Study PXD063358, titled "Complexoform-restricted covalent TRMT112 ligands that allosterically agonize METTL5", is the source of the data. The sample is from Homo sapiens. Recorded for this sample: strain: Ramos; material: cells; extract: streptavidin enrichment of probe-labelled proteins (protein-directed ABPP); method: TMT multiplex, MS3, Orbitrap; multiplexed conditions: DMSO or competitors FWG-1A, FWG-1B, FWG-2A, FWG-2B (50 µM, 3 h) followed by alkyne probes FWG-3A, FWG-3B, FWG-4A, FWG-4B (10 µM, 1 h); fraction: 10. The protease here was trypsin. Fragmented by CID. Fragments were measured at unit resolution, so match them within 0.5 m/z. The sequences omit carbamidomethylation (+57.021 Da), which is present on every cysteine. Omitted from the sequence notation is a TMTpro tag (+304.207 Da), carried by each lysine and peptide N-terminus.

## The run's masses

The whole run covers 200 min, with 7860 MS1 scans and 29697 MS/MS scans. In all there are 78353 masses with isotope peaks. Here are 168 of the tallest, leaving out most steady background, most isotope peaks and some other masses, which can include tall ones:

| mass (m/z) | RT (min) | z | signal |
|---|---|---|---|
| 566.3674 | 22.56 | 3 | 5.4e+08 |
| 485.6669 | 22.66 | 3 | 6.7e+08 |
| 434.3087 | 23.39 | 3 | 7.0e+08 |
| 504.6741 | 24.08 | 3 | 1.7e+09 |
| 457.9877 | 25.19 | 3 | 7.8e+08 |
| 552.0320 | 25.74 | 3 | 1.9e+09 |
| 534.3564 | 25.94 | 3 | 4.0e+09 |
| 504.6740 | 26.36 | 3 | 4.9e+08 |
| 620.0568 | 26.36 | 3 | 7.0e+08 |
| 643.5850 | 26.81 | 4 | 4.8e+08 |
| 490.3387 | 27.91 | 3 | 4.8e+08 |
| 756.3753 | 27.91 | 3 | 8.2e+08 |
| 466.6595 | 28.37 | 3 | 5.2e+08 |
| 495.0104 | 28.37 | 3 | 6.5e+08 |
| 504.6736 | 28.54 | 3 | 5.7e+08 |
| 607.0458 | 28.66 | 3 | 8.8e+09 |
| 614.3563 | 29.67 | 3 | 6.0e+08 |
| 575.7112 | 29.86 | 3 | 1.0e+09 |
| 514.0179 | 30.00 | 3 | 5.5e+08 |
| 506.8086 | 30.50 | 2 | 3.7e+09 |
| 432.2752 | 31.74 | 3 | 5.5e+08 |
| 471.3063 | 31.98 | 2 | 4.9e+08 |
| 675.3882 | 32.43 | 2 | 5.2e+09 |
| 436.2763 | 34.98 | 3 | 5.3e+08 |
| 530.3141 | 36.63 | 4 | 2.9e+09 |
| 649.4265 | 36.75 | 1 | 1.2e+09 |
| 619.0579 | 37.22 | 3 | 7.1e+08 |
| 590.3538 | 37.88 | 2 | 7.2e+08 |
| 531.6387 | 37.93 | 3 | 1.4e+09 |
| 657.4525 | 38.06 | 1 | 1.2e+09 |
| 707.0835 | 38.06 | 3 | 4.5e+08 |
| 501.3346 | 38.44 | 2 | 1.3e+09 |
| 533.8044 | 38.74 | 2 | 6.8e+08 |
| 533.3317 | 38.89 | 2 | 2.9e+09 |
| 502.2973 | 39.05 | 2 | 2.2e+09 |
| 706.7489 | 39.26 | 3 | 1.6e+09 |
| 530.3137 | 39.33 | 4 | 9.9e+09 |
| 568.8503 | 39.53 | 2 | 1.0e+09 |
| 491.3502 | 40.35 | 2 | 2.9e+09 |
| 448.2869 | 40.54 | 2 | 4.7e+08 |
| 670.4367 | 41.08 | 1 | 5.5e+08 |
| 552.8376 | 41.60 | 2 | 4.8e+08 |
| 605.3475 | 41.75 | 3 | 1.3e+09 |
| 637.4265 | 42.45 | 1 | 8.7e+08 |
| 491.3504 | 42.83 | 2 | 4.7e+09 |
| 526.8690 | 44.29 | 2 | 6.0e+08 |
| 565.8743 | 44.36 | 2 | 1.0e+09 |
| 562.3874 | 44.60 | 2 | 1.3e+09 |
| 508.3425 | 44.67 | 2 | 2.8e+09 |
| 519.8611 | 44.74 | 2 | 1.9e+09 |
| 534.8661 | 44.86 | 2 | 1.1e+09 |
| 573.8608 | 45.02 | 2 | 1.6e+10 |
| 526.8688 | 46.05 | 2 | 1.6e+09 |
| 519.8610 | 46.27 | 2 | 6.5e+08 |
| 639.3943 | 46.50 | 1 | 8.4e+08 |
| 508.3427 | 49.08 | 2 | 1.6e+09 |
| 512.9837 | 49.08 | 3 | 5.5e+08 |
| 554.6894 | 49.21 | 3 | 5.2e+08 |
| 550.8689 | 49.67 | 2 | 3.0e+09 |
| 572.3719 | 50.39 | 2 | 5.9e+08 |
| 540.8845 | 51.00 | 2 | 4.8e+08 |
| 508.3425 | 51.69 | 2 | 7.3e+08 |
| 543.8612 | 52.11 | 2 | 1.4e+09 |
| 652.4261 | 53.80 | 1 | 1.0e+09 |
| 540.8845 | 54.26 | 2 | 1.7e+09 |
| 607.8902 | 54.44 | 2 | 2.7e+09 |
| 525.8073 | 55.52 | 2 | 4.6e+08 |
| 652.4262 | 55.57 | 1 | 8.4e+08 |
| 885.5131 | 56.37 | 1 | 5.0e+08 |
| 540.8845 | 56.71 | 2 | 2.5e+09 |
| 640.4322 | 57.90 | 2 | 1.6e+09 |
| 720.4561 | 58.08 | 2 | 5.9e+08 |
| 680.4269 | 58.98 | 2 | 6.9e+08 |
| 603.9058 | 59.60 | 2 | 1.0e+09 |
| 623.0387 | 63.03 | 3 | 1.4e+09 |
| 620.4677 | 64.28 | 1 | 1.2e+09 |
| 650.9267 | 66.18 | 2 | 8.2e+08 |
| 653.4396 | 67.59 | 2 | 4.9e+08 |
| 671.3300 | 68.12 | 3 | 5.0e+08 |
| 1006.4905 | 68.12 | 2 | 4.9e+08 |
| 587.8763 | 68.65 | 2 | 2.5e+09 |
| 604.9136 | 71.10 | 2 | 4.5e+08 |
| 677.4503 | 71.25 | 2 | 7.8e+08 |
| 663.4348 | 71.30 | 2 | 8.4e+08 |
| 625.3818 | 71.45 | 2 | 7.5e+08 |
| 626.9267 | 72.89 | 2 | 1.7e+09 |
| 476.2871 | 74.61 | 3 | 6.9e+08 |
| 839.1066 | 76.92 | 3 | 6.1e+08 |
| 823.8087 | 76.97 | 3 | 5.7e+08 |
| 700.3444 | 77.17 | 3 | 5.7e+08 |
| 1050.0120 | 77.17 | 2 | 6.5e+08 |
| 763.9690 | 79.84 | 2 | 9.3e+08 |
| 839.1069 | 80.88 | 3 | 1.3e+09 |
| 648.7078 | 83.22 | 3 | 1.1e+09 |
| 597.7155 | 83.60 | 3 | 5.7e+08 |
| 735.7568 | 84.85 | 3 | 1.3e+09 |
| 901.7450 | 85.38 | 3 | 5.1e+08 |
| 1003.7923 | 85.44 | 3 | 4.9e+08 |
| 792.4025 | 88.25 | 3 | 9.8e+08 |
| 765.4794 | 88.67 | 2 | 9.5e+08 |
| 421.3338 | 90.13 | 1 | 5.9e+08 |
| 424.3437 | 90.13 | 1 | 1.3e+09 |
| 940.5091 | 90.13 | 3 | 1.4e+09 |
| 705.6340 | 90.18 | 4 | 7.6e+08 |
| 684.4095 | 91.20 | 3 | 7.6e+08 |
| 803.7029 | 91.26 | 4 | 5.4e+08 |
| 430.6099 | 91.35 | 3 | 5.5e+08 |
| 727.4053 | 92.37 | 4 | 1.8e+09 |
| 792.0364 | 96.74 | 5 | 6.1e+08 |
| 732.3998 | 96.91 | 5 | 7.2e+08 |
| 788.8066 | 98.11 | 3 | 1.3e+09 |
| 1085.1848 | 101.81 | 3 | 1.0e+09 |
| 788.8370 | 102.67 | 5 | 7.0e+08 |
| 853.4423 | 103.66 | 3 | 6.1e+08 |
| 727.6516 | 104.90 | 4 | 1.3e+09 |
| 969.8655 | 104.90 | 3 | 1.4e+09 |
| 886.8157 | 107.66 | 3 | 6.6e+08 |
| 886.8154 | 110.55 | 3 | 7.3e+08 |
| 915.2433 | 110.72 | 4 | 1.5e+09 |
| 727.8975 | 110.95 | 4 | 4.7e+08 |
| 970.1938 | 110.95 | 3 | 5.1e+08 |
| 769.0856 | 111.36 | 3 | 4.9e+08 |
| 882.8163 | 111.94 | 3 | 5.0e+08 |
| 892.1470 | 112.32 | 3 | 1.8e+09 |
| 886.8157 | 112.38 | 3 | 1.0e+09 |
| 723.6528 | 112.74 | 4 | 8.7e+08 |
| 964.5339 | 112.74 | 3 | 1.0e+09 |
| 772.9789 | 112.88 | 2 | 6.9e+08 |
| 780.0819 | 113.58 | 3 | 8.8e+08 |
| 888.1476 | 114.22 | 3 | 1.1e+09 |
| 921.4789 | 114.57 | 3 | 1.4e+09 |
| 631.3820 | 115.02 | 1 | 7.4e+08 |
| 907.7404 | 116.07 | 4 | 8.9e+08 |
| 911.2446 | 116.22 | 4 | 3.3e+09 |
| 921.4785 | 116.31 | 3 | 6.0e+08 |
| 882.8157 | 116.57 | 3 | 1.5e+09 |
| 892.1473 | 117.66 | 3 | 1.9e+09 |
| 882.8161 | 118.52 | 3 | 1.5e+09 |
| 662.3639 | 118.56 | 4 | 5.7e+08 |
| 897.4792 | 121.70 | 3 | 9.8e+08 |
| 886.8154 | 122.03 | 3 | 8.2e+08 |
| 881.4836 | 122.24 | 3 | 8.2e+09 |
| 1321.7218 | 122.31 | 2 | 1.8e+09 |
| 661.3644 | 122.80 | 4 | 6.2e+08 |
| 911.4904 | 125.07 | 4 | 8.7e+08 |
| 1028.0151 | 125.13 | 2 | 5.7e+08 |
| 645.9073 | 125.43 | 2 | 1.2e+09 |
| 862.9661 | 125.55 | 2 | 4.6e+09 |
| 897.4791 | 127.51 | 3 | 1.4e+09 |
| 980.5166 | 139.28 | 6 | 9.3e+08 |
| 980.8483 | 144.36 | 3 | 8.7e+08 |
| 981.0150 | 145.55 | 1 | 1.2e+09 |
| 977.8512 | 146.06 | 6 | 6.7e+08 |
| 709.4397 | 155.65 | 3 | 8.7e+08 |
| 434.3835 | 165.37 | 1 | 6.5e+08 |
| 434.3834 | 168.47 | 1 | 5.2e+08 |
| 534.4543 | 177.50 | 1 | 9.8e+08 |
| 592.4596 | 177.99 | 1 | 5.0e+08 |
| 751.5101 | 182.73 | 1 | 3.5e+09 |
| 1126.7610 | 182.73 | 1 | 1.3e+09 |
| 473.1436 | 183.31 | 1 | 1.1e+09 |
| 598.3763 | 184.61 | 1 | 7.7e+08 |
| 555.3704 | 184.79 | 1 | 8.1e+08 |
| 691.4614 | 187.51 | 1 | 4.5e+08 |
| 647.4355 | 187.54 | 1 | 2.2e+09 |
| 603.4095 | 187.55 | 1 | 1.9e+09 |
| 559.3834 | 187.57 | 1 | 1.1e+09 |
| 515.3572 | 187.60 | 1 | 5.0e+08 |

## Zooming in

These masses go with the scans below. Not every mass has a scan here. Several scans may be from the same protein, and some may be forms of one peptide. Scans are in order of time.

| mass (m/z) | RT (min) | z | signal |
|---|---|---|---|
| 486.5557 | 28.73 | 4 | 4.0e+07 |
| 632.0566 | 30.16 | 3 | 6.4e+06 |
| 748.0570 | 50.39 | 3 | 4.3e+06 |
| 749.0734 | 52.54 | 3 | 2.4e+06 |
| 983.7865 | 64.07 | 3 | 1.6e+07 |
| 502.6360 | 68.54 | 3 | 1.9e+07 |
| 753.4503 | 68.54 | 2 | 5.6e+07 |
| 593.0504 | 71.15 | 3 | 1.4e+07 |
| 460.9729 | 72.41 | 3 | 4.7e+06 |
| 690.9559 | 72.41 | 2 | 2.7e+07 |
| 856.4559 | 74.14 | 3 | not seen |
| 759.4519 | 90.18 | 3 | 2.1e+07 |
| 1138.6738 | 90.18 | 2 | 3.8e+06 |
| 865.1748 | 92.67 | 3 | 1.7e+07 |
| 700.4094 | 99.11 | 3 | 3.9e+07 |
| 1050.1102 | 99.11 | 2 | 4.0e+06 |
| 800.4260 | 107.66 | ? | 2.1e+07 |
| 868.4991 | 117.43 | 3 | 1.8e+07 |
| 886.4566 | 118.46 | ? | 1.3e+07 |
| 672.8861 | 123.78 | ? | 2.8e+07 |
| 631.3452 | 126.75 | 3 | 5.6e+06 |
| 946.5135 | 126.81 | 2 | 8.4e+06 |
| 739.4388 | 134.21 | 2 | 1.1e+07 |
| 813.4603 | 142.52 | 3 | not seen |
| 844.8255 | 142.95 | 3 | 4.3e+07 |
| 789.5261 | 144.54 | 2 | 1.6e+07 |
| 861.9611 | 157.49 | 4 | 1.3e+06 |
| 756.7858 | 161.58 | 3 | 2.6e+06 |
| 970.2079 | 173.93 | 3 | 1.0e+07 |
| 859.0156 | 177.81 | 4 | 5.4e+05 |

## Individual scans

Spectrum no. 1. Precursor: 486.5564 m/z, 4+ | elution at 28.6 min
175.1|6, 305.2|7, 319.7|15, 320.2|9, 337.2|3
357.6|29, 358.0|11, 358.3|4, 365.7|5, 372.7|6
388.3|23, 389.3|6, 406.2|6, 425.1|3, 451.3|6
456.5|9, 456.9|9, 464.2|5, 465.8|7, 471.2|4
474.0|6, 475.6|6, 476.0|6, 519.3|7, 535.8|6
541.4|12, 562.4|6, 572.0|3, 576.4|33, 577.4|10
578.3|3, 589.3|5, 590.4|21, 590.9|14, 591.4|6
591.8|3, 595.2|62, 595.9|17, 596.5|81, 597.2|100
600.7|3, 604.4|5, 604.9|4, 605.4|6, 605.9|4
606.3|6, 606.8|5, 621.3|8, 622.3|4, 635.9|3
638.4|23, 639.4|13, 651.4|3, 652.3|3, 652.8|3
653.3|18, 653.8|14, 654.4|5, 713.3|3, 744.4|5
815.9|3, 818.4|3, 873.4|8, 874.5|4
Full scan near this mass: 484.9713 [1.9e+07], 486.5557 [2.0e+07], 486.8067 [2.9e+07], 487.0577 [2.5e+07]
Peptide: TLGPAEKPPLRR
Confidence: 0.99
Assignments: 576.4: b3, 357.6: y6^3, 638.4: y5, 590.4: b11^3, 653.3: b7^2, 319.7: y5^2, 541.4: y4, 577.4: b3 isotope, 456.9: y9^3, 621.3: y5-17, 873.4: b6, 519.3: b2, 535.8: y6^2, 406.2: b1, 175.1: y1, 744.4: b5, 874.5: b6 isotope, 635.9: y8^2

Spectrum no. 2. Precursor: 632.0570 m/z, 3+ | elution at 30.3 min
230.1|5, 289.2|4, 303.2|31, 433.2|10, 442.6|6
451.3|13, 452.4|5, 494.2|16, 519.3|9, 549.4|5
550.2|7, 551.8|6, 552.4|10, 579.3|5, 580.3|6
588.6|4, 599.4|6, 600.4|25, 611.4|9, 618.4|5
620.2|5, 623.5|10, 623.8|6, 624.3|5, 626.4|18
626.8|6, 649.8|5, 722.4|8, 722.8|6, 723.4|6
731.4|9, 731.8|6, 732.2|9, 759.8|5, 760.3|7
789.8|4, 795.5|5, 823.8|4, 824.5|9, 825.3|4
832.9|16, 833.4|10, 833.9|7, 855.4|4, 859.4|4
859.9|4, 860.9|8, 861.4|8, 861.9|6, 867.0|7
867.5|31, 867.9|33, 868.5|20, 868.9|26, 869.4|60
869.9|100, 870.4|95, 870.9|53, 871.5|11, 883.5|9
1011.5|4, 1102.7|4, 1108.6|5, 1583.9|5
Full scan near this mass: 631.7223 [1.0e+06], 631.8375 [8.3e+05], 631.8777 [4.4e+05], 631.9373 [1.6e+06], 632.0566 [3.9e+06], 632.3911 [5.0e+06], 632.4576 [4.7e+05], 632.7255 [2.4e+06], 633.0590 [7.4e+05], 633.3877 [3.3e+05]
Peptide: QYTSNIKK
Confidence: 0.90
Assignments: 626.4: parent-18^3, 451.3: y1, 433.2: b1, 731.4: y7^2, 883.5: y2, 599.4: y5^2, 452.4: y1 isotope, 649.8: y6^2, 579.3: b2-17, 1011.5: b6

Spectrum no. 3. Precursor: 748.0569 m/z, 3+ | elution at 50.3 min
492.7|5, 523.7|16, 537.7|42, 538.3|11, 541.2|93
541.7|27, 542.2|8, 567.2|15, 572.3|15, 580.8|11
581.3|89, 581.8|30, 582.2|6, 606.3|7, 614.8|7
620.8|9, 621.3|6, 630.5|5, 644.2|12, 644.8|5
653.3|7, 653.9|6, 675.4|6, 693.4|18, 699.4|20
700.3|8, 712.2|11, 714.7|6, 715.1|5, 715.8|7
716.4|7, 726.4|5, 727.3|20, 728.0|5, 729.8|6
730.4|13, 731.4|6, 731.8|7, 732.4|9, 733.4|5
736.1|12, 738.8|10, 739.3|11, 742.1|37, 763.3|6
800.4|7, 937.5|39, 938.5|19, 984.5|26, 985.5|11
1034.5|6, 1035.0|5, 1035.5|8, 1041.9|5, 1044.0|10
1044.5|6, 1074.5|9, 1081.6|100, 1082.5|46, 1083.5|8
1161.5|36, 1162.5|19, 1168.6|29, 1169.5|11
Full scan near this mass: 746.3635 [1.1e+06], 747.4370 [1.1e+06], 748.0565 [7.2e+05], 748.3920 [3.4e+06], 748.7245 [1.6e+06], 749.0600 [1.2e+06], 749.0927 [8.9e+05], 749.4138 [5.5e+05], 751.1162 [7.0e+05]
Peptide: AMVSPFHSPPSTPSSPGVR
Confidence: 0.99
Assignments: 1081.6: y11, 541.2: y11^2, 581.3: b8^2, 1082.5: y11 isotope, 537.7: b7^2, 937.5: b6, 742.1: parent-18^3, 1161.5: b8, 1168.6: y12, 984.5: y10, 727.3: y14^2, 699.4: y7, 1162.5: b8 isotope, 938.5: b6 isotope, 693.4: b4, 1169.5: y12 isotope, 985.5: y10 isotope, 1074.5: b7, 620.8: b9-18^2, 700.3: y7 isotope, 606.3: b3, 800.4: y8, 653.3: y13^2, 1034.5: b18^2, 675.4: b4-18, 492.7: y10^2

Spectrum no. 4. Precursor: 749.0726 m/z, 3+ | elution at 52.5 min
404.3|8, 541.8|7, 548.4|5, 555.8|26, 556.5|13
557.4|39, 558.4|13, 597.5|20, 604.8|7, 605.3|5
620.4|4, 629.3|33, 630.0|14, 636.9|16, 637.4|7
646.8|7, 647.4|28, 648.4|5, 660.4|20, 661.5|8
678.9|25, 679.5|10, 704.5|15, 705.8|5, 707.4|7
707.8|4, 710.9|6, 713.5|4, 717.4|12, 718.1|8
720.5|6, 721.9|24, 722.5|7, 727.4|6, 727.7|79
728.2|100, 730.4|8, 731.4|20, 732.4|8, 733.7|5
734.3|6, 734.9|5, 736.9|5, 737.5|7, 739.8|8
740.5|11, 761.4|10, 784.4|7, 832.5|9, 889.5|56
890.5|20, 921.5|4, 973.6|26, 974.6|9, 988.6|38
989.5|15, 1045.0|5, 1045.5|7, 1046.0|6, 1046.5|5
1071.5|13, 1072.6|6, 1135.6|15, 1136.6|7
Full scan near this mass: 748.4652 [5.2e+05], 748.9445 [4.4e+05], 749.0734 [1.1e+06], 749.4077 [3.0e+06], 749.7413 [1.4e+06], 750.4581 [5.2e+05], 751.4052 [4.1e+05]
Peptide: VSGVTPQHM[Oxidation]VGATPFAVAR
Confidence: 0.99
Assignments: 889.5: y9, 988.6: y10, 629.3: b9^2, 647.4: b4, 973.6: b7, 555.8: b8^2, 678.9: b10^2, 890.5: y9 isotope, 660.4: y6, 636.9: y12^2, 989.5: y10 isotope, 1135.6: y11, 740.5: y14-18^2, 761.4: y7, 974.6: b7 isotope, 832.5: y8, 404.3: b1, 730.4: b5-18, 661.5: y6 isotope, 1136.6: y11 isotope, 707.4: b11^2, 720.5: a5, 548.4: b3, 648.4: b4 isotope, 620.4: b9-18^2, 921.5: y18^2

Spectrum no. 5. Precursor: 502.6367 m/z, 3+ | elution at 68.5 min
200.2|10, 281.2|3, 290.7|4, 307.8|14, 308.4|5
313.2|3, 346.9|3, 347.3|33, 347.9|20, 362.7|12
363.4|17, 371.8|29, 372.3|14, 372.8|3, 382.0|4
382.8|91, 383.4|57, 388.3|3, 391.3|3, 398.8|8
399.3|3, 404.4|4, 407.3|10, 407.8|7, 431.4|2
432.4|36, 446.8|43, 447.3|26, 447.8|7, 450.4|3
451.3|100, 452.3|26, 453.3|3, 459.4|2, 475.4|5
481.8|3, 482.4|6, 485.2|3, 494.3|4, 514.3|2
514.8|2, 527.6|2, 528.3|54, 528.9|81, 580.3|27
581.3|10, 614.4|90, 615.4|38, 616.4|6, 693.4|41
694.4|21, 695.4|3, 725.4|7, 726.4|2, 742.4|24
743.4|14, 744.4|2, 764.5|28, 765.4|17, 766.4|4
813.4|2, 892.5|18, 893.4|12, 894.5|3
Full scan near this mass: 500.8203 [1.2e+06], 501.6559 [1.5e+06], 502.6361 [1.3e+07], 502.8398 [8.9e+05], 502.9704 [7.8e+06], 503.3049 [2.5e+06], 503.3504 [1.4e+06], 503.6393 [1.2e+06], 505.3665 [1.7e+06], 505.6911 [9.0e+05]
Peptide: FQIAQYK
Confidence: 0.99
Assignments: 451.3: y1, 382.8: b4^2, 614.4: y2, 446.8: b5^2, 693.4: b3, 615.4: y2 isotope, 347.3: b3^2, 371.8: y3^2, 764.5: b4, 580.3: b2, 742.4: y3, 694.4: b3 isotope, 892.5: b5, 765.4: b4 isotope, 743.4: y3 isotope, 307.8: y2^2, 893.4: b5 isotope, 407.3: y4^2, 581.3: b2 isotope, 725.4: y3-17, 726.4: y3-17 isotope, 813.4: y4

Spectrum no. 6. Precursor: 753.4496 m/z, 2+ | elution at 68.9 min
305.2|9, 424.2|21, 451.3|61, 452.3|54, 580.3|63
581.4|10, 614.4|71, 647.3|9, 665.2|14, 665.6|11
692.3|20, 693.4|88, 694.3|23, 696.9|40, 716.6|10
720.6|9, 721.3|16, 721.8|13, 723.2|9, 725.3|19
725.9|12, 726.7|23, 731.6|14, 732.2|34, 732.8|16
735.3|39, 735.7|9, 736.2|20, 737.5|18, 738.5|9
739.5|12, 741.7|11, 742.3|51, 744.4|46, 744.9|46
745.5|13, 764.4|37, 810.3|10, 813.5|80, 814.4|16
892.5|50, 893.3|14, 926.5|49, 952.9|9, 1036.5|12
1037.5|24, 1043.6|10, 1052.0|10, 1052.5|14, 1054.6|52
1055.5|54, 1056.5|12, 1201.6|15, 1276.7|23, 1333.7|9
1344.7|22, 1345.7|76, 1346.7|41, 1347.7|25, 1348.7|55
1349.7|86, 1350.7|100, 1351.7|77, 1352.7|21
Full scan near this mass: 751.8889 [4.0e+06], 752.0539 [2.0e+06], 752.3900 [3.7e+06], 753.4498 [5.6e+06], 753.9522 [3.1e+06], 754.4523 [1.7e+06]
Same neutral mass as scan 5, at another charge and at about the same time. The peaks in common include that scan's b2, b3, b4, b5, y1, y2, y3 and y4.
Peptide: FQIAQYK
Confidence: 0.99
Assignments: 693.4: b3, 813.5: y4, 614.4: y2, 580.3: b2, 451.3: y1, 1055.5: b6, 1054.6: y6, 742.3: y3, 892.5: b5, 926.5: y5, 744.4: parent-18^2, 764.4: b4, 1037.5: b6-18 or y6-17, 694.3: b3 isotope, 424.2: a1, 725.3: y3-17, 814.4: y4 isotope, 893.3: b5 isotope, 1056.5: b6 isotope, 581.4: b2 isotope

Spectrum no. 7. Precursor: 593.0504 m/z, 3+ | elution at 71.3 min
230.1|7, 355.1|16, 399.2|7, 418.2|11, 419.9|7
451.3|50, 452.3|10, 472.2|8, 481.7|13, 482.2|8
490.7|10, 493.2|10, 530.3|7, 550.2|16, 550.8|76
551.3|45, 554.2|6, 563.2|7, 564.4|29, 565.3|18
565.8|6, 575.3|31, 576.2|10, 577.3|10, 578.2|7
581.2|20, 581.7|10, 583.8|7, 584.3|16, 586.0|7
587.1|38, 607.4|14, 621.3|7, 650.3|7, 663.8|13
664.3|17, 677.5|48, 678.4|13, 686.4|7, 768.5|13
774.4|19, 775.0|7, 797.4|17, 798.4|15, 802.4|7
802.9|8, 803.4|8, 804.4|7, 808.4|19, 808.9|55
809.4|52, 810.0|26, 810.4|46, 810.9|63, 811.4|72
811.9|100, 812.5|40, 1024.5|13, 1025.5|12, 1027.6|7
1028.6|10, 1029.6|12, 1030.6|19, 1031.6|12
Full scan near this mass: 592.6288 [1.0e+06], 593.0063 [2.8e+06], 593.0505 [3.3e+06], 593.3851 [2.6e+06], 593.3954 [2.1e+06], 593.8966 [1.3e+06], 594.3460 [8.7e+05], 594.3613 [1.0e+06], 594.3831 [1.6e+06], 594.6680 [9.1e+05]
Peptide: TKFDLLK
Confidence: 0.99
Assignments: 550.8: b4^2, 451.3: y1, 677.5: y3, 587.1: parent-18^3, 564.4: y2, 664.3: b6^2, 607.4: b5^2, 678.4: y3 isotope, 452.3: y1 isotope, 493.2: b3^2, 419.9: b2^2, 686.4: y6^2

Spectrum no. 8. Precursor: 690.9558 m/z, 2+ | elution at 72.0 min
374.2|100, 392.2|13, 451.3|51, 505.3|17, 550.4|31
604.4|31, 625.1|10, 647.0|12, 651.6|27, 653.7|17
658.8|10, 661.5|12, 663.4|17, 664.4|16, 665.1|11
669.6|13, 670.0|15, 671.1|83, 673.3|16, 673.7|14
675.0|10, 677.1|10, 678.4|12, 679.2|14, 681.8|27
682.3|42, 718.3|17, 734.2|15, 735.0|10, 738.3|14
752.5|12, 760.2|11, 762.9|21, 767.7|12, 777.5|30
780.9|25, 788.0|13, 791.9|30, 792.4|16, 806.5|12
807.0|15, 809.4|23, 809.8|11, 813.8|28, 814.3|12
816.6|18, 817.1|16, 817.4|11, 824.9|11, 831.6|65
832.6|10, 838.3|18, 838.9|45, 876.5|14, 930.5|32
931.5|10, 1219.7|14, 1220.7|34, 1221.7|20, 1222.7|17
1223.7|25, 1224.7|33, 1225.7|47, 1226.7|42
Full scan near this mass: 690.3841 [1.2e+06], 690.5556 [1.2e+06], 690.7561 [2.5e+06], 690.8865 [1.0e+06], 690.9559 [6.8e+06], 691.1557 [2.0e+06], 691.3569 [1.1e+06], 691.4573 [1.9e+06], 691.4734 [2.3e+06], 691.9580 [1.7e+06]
Peptide: SLVNIVK
Confidence: 0.85
Assignments: 831.6: b5, 451.3: y1, 682.3: parent-18^2, 930.5: b6, 550.4: y2, 604.4: b3, 777.5: y4, 505.3: b2, 663.4: y3, 876.5: y5, 392.2: b1, 931.5: b6 isotope, 832.6: b5 isotope

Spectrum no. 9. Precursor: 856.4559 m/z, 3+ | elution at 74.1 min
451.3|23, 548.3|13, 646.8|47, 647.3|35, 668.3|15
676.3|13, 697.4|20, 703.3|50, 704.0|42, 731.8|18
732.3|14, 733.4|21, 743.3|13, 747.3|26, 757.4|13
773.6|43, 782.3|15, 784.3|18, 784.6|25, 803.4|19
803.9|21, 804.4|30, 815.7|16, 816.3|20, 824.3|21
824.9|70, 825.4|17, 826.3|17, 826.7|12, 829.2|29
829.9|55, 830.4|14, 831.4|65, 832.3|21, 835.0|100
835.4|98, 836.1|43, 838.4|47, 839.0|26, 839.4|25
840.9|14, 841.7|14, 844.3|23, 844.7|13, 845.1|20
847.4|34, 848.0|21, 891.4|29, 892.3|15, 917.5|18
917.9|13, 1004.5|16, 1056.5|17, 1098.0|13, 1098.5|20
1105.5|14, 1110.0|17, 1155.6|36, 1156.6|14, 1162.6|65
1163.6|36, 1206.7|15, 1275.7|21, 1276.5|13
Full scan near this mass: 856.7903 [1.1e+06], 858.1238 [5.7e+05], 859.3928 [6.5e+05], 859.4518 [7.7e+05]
Peptide: TVYYPQVHLGTISGAGM[Oxidation]VRPT
Confidence: 0.99
Assignments: 831.4: b4, 1162.6: y12, 703.3: b9^2, 646.8: b8^2, 773.6: b11-18^2, 1163.6: y12 isotope, 1155.6: b7, 804.4: y8, 891.4: y9, 747.3: y7, 839.0: b12^2, 1275.7: y13, 832.3: b4 isotope, 803.4: a4, 731.8: b10^2, 1056.5: b6, 1004.5: y10, 668.3: b3, 892.3: y9 isotope, 1105.5: y11, 1156.6: b7 isotope, 1276.5: y13 isotope, 1098.0: b18^2, 676.3: y6

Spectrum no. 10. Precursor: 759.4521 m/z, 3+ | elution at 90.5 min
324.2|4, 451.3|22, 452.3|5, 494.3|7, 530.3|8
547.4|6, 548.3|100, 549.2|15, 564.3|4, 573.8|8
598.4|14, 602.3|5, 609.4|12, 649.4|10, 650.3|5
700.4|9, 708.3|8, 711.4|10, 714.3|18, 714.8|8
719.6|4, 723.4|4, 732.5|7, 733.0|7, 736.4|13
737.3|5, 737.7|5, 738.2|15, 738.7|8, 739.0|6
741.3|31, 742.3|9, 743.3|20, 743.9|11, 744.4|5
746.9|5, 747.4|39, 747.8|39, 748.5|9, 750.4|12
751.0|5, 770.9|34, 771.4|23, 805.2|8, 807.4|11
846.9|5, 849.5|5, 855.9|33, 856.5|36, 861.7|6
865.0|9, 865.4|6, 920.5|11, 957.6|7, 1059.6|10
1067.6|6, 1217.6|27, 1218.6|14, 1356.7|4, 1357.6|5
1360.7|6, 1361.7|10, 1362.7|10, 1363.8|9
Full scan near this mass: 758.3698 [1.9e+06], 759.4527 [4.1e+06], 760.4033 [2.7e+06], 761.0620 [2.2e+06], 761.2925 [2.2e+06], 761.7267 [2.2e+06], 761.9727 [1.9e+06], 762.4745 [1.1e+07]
Peptide: LLASQGSQGAPLLSTPK
Confidence: 0.90
Assignments: 548.3: y2, 770.9: b13^2, 855.9: b15-18^2, 1217.6: b10, 451.3: y1, 714.3: b12^2, 549.2: y2 isotope, 1218.6: b10 isotope, 736.4: y4, 609.4: b10^2, 1059.6: y7, 649.4: y3, 573.8: b9^2, 650.3: y3 isotope, 849.5: y5, 737.3: y4 isotope, 452.3: y1 isotope, 602.3: b3

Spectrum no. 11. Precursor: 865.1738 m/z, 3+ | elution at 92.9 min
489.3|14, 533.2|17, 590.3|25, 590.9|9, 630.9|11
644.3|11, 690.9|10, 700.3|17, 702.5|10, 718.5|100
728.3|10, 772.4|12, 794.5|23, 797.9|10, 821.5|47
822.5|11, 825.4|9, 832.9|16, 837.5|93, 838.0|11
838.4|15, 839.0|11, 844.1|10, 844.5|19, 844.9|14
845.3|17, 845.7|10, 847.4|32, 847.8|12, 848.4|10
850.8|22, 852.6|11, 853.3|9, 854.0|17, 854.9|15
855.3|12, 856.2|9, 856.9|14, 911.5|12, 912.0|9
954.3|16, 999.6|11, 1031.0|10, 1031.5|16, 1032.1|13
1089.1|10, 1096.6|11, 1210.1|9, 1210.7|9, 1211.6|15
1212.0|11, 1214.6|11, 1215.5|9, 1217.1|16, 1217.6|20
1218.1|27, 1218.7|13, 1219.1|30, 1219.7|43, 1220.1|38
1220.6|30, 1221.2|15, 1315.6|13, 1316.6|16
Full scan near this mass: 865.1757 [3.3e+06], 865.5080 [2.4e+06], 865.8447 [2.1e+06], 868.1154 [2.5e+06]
Peptide: LDKLTVTSQNLQLENLR
Confidence: 0.90
Assignments: 533.2: b2, 1315.6: y11, 1032.1: b13^2, 772.4: y6, 855.3: b10^2, 911.5: b11^2, 1214.6: y10, 1096.6: b14^2, 644.3: y5, 999.6: y8, 797.9: b9^2, 1031.0: y15^2, 1215.5: y10 isotope, 1210.1: b16^2

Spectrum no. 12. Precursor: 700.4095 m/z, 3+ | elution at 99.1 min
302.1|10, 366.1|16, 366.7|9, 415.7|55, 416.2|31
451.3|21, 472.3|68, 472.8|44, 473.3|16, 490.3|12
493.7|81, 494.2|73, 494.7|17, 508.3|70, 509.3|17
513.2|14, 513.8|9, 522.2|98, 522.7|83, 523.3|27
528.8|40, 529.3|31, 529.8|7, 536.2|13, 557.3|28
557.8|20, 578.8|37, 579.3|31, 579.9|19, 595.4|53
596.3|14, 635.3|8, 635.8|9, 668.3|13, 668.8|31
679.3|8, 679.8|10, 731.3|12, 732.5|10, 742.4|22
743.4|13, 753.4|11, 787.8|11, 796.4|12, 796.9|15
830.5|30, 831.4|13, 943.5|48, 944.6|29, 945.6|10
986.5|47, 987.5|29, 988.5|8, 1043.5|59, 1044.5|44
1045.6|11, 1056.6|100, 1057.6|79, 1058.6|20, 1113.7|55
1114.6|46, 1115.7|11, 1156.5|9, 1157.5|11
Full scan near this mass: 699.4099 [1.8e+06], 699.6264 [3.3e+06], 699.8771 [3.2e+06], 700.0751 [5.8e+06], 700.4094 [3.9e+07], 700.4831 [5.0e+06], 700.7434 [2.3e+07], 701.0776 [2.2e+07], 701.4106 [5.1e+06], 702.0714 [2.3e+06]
Peptide: GQIQVILGPM[Oxidation]FSGK
Confidence: 0.99
Assignments: 1056.6: b7, 522.2: y7^2, 493.7: y6^2, 1057.6: b7 isotope, 508.3: y2, 472.3: b2-18 or b6^2, 1043.5: y7, 1113.7: b8, 595.4: y3, 943.5: b6, 986.5: y6, 1114.6: b8 isotope, 1044.5: y7 isotope, 528.8: b7^2, 578.8: y8^2, 830.5: b5, 944.6: b6 isotope, 987.5: y6 isotope, 557.3: b8^2, 742.4: y4, 451.3: y1, 509.3: y2 isotope, 513.2: y7-18^2, 596.3: y3 isotope, 743.4: y4 isotope, 831.4: b5 isotope, 731.3: b4, 490.3: b2, 796.4: b12^2 or y12-18^2, 753.4: b11^2, 1156.5: y8, 635.8: y9^2, 679.3: b10^2

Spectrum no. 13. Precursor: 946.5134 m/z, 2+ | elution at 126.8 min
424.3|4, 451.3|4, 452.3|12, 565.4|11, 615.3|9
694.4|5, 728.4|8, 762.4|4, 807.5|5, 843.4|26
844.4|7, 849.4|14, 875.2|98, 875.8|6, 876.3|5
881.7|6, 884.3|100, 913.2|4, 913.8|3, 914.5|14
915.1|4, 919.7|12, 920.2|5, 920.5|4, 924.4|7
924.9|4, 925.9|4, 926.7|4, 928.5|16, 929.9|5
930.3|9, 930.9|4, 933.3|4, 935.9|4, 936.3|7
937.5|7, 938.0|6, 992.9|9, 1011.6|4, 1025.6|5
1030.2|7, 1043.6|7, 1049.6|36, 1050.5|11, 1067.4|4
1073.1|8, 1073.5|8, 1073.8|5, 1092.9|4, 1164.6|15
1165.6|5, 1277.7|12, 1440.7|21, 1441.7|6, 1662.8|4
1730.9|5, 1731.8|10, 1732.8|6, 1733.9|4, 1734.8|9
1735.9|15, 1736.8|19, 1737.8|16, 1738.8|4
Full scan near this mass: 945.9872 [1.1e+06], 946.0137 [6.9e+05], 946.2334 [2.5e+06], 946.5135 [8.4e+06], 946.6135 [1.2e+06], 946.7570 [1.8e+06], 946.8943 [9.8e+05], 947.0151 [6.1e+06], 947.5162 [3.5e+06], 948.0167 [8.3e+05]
Peptide: FYLDTVSALNFAAR
Confidence: 0.90
Assignments: 1049.6: y10, 843.4: b4, 1440.7: y13, 1164.6: y11, 849.4: y8, 452.3: b1, 1277.7: y12, 1050.5: y10 isotope, 615.3: b2, 728.4: b3, 1043.6: b6, 844.4: b4 isotope, 1441.7: y13 isotope, 1165.6: y11 isotope, 1025.6: b6-18, 762.4: y7, 424.3: a1

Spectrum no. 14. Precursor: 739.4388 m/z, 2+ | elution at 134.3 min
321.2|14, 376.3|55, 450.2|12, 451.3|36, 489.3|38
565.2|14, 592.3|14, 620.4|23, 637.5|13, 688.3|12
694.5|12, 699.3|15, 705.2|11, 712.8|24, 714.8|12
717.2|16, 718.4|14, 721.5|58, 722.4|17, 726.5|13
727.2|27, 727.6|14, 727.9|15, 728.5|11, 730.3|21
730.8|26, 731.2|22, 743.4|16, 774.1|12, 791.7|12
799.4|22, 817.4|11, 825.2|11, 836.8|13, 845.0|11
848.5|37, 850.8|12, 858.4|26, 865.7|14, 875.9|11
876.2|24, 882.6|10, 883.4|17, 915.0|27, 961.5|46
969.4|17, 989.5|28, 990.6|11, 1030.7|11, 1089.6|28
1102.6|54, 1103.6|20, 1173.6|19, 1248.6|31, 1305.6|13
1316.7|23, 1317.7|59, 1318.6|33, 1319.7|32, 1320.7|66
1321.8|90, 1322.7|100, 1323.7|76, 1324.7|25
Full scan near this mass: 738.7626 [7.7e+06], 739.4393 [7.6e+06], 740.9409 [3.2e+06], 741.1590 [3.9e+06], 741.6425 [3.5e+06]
Peptide: ALMDLLQLTR
Confidence: 0.99
Assignments: 376.3: b1, 1102.6: y9, 961.5: b6, 489.3: b2, 848.5: b5, 989.5: y8, 1089.6: b7, 858.4: y7, 620.4: b3, 730.3: parent-18^2, 1103.6: y9 isotope, 743.4: y6, 592.3: a3, 990.6: y8 isotope

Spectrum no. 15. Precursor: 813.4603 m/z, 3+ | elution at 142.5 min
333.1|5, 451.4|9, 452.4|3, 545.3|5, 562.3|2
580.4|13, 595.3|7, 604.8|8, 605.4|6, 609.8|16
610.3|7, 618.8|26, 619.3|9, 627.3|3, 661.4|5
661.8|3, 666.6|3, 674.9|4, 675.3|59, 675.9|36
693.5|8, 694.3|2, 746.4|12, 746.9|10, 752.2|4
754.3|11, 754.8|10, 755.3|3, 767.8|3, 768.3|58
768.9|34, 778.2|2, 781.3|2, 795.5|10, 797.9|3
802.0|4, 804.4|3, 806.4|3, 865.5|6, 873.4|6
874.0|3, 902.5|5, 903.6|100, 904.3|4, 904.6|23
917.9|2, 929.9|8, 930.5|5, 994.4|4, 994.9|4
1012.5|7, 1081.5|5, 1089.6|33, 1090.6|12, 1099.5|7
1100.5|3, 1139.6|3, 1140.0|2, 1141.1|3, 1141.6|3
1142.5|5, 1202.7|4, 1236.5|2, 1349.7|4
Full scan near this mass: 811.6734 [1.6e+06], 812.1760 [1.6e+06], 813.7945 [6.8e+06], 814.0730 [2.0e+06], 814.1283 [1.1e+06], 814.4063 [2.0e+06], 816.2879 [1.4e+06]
Peptide: GNEFLFSHLWPLIEK
Confidence: 0.99
Assignments: 903.6: y5, 675.3: b9^2, 768.3: b10^2, 1089.6: y6, 618.8: b8^2, 609.8: b8-18^2, 580.4: y2, 1090.6: y6 isotope, 451.4: y1, 929.9: b13^2, 693.5: y3, 1099.5: b7, 1012.5: b6, 873.4: b12^2, 605.4: b3, 865.5: b5, 545.3: y6^2, 1081.5: b7-18, 1202.7: y7, 1349.7: b9, 1100.5: b7 isotope, 806.4: y4, 562.3: y2-18, 694.3: y3 isotope

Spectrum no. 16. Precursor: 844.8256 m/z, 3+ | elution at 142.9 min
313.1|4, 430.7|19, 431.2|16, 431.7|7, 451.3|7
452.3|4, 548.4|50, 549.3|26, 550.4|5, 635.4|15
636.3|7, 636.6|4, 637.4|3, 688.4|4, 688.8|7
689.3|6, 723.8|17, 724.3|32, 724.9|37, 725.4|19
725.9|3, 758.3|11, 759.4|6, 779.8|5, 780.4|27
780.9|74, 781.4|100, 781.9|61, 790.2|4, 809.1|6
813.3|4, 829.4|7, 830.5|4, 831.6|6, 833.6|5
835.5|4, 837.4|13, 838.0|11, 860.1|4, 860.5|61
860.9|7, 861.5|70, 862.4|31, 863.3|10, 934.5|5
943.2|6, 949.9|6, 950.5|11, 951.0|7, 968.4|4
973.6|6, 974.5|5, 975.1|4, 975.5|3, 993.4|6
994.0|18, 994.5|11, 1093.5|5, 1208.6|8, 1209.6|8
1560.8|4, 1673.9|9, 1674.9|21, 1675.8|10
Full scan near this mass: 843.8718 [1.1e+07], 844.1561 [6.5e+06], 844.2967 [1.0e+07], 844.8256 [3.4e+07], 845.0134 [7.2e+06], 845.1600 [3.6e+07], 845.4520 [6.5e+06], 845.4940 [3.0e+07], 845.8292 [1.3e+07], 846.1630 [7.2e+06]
Peptide: LQANLTFDPAALLPGASPK
Confidence: 0.90
Assignments: 780.9: b12^2, 860.5: y6, 548.4: y2, 724.3: b11^2, 430.7: y6^2, 994.0: y17^2, 635.4: y3, 837.4: b13^2, 636.3: y3 isotope, 451.3: y1, 973.6: y7, 689.3: y4-17

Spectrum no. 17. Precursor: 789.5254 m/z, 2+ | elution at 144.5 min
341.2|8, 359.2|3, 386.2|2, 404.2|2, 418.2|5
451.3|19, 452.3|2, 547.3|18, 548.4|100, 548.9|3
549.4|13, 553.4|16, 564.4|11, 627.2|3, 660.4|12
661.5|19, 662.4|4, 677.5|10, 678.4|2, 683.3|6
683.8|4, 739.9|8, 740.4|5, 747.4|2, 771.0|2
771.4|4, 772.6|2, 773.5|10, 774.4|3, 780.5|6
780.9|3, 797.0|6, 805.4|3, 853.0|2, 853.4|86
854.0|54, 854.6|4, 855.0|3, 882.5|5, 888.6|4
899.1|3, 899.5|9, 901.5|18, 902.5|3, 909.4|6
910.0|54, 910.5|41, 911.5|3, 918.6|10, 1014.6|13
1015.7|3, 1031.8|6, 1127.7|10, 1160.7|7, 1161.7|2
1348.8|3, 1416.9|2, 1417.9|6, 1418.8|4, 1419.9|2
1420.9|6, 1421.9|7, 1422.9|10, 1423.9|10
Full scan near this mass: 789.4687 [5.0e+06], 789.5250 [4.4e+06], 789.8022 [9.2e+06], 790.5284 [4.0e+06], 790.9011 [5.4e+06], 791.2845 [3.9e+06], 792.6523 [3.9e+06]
Peptide: LEILQLLK
Confidence: 0.95
Assignments: 451.3: y1, 547.3: b2, 901.5: b5, 1014.6: b6, 660.4: b3, 564.4: y2, 677.5: y3, 773.5: b4, 1127.7: b7, 918.6: y5, 1160.7: y7, 780.5: parent-18^2, 1031.8: y6, 418.2: b1, 805.4: y4, 1015.7: b6 isotope, 902.5: b5 isotope, 774.4: b4 isotope, 1161.7: y7 isotope, 452.3: y1 isotope, 678.4: y3 isotope

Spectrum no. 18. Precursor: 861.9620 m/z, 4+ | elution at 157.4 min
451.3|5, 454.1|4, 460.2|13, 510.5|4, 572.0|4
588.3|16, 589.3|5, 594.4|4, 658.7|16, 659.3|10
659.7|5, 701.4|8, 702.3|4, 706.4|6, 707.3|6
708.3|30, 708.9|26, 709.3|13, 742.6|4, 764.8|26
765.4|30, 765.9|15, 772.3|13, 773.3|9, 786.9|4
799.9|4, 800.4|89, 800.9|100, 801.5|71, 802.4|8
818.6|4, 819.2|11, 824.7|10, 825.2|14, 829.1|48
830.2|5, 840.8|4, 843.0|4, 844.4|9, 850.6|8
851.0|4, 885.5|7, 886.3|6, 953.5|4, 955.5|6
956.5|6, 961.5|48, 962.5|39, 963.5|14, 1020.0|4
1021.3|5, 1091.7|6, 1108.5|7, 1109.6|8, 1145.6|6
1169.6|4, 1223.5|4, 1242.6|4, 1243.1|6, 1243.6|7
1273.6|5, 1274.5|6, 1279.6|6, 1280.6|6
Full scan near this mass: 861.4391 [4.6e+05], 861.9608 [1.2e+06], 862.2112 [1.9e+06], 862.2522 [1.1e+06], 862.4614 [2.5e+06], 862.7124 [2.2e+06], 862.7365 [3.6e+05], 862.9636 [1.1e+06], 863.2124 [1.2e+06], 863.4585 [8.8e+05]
Peptide: SVHPYEVAEVIALPVEQGNFPYLQWVR
Confidence: 0.99
Assignments: 800.9: b12^2, 961.5: y7, 765.4: b11^2, 708.9: b10^2, 588.3: y4, 658.7: b9^2, 460.2: y3, 701.4: y5, 1108.5: y8, 1279.6: y10, 1280.6: y10 isotope, 589.3: y4 isotope, 818.6: y13^2, 1242.6: b20^2, 702.3: y5 isotope

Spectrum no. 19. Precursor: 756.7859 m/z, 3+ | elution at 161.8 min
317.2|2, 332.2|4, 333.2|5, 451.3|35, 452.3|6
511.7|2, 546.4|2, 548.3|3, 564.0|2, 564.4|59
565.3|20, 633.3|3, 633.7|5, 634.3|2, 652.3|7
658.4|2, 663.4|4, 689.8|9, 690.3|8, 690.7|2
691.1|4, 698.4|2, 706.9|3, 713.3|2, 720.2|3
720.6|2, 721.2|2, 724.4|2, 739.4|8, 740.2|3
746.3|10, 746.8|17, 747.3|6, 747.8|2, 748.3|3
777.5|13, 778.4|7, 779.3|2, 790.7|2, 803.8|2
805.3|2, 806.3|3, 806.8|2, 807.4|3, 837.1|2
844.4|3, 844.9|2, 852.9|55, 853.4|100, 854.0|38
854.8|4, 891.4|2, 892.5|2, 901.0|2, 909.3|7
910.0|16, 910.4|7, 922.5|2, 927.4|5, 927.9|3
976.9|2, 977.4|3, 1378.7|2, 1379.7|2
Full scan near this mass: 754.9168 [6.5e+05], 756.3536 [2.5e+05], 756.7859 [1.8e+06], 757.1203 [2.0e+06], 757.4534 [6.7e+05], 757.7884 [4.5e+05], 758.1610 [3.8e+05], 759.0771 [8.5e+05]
Peptide: IQLFDTQDLINVLK
Confidence: 0.99
Assignments: 853.4: b12^2, 564.4: y2, 451.3: y1, 565.3: y2 isotope, 746.8: b10^2, 910.0: b13^2, 777.5: y4, 689.8: b9^2, 778.4: y4 isotope, 452.3: y1 isotope, 663.4: y3, 633.3: b8^2, 806.3: b4, 1378.7: b9, 1379.7: b9 isotope

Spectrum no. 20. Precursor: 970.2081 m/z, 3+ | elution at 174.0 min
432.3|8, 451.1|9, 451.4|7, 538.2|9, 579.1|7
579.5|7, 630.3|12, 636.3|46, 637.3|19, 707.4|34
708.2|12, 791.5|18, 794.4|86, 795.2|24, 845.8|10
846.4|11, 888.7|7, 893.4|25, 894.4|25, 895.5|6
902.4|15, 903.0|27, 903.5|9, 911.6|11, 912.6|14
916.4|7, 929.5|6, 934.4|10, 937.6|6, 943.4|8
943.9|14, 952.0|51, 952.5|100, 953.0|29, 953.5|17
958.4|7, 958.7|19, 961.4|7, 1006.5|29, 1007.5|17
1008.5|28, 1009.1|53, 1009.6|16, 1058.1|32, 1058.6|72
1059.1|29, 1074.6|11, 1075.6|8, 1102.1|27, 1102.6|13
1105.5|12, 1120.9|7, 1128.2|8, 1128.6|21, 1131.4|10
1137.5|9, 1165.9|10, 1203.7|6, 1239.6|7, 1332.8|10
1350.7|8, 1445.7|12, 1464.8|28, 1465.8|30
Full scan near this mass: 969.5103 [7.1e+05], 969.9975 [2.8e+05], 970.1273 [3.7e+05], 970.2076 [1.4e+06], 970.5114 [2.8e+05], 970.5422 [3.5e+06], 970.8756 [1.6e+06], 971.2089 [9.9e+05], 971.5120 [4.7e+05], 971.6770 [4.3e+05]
Peptide: LVLPIAYEFNPELVLVSAGFDAAR
Confidence: 0.99
Assignments: 952.5: b14^2, 794.4: y8, 1058.6: b16^2, 1009.1: b15^2, 636.3: y6, 707.4: y7, 1465.8: b10 isotope, 1006.5: y10, 1464.8: b10, 903.0: b13^2, 1102.1: b17^2, 893.4: y9, 795.2: y8 isotope, 637.3: y6 isotope, 1007.5: y10 isotope, 630.3: b3, 1105.5: y11, 708.2: y7 isotope, 846.4: b12^2, 1074.6: b7, 911.6: b6, 1165.9: b19^2, 1137.5: b18^2, 1128.2: b18-18^2, 1075.6: b7 isotope, 432.3: y4, 1350.7: b9, 579.1: y5, 1203.7: b8

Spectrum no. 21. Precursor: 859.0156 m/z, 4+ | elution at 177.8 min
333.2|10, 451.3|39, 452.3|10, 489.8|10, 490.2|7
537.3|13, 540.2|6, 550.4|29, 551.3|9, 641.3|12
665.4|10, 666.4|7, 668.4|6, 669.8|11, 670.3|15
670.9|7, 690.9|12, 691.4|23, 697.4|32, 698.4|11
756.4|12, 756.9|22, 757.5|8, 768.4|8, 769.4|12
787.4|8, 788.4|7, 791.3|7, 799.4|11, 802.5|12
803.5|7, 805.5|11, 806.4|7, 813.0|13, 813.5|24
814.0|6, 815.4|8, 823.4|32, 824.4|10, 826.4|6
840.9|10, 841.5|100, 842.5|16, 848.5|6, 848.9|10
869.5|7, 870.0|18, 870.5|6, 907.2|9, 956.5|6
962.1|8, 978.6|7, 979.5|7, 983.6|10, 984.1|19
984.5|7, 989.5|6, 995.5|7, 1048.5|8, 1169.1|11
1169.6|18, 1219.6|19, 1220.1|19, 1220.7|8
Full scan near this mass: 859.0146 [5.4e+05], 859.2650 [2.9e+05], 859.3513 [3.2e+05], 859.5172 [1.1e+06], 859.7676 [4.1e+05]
Peptide: VVLSVPAEVTVILLDIEGTTTPIAFVK
Confidence: 0.90
Assignments: 451.3: y1, 697.4: y3, 550.4: y2, 813.5: b13^2, 984.1: b16^2, 870.0: b14^2, 802.5: b5, 698.4: y3 isotope, 669.8: y10^2, 489.8: y6^2, 848.9: y13^2, 452.3: y1 isotope, 551.3: y2 isotope, 1048.5: b17^2, 768.4: y4, 978.6: y6, 803.5: b5 isotope

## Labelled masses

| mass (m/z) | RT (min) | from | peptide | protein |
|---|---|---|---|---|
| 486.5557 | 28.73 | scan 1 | TLGPAEKPPLRR | RCSD1 |
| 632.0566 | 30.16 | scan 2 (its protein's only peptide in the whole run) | QYTSNIKK | SEC14L1 (rests on one peptide) |
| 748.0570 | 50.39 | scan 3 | AMVSPFHSPPSTPSSPGVR | RCSD1 |
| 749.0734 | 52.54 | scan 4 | VSGVTPQHM[Oxidation]VGATPFAVAR | ISG20 |
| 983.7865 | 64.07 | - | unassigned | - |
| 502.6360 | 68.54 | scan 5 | FQIAQYK | TK1 |
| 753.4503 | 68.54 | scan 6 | FQIAQYK | TK1 |
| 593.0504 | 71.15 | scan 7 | TKFDLLK | FASTKD5 |
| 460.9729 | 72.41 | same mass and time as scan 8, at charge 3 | SLVNIVK | FASTKD5 |
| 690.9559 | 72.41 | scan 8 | SLVNIVK | FASTKD5 |
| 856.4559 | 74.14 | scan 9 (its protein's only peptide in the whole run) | TVYYPQVHLGTISGAGM[Oxidation]VRPT | SLC25A33 (rests on one peptide) |
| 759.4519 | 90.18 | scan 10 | LLASQGSQGAPLLSTPK | KIF22 |
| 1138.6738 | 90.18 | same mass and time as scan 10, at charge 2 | LLASQGSQGAPLLSTPK | KIF22 |
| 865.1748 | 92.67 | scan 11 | LDKLTVTSQNLQLENLR | CD74 |
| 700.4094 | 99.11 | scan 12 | GQIQVILGPM[Oxidation]FSGK | TK1 |
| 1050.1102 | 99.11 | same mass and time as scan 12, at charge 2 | GQIQVILGPM[Oxidation]FSGK | TK1 |
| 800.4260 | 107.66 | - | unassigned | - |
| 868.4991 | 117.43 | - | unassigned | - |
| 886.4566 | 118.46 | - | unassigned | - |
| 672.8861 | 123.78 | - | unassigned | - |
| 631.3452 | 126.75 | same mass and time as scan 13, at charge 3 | FYLDTVSALNFAAR | KIF22 |
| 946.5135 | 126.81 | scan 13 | FYLDTVSALNFAAR | KIF22 |
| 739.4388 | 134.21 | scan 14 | ALMDLLQLTR | KIF22 |
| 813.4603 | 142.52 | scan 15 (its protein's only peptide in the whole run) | GNEFLFSHLWPLIEK | IAH1 (rests on one peptide) |
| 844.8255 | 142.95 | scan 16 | LQANLTFDPAALLPGASPK | RCSD1 |
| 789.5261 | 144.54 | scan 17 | LEILQLLK | ISG20 (or a close relative) |
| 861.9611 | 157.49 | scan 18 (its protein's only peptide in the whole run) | SVHPYEVAEVIALPVEQGNFPYLQWVR | CUTA (rests on one peptide) |
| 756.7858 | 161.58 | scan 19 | IQLFDTQDLINVLK | FASTKD5 |
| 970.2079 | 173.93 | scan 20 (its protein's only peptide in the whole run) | LVLPIAYEFNPELVLVSAGFDAAR | HDAC6 (rests on one peptide) |
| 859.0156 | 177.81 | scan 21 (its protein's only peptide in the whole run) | VVLSVPAEVTVILLDIEGTTTPIAFVK | ENOPH1 (rests on one peptide) |

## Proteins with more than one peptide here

- Scans 1, 3 and 16: 3 peptides of CapZ-interacting protein (RCSD1, Q6JBY9). These scans cover residues 89-107, 113-131 and 230-241 of its 416 residues.
- Scans 4 and 17: 2 peptides of Interferon-stimulated gene 20 kDa protein (ISG20, Q96AZ6). These scans cover residues 56-82 of its 181 residues. 1 of the peptides could also come from a close relative.
- Scans 5, 6 and 12: 2 peptides of Thymidine kinase, cytosolic (TK1, P04183). These scans cover residues 19-32 and 43-49 of its 234 residues.
- Scans 7, 8 and 19: 3 peptides of FAST kinase domain-containing protein 5, mitochondrial (FASTKD5, Q7L8L6). These scans cover residues 198-211, 355-361 and 506-512 of its 764 residues.
- Scans 10, 13 and 14: 3 peptides of Kinesin-like protein KIF22 (KIF22, Q14807). These scans cover residues 150-159, 351-364 and 449-465 of its 665 residues.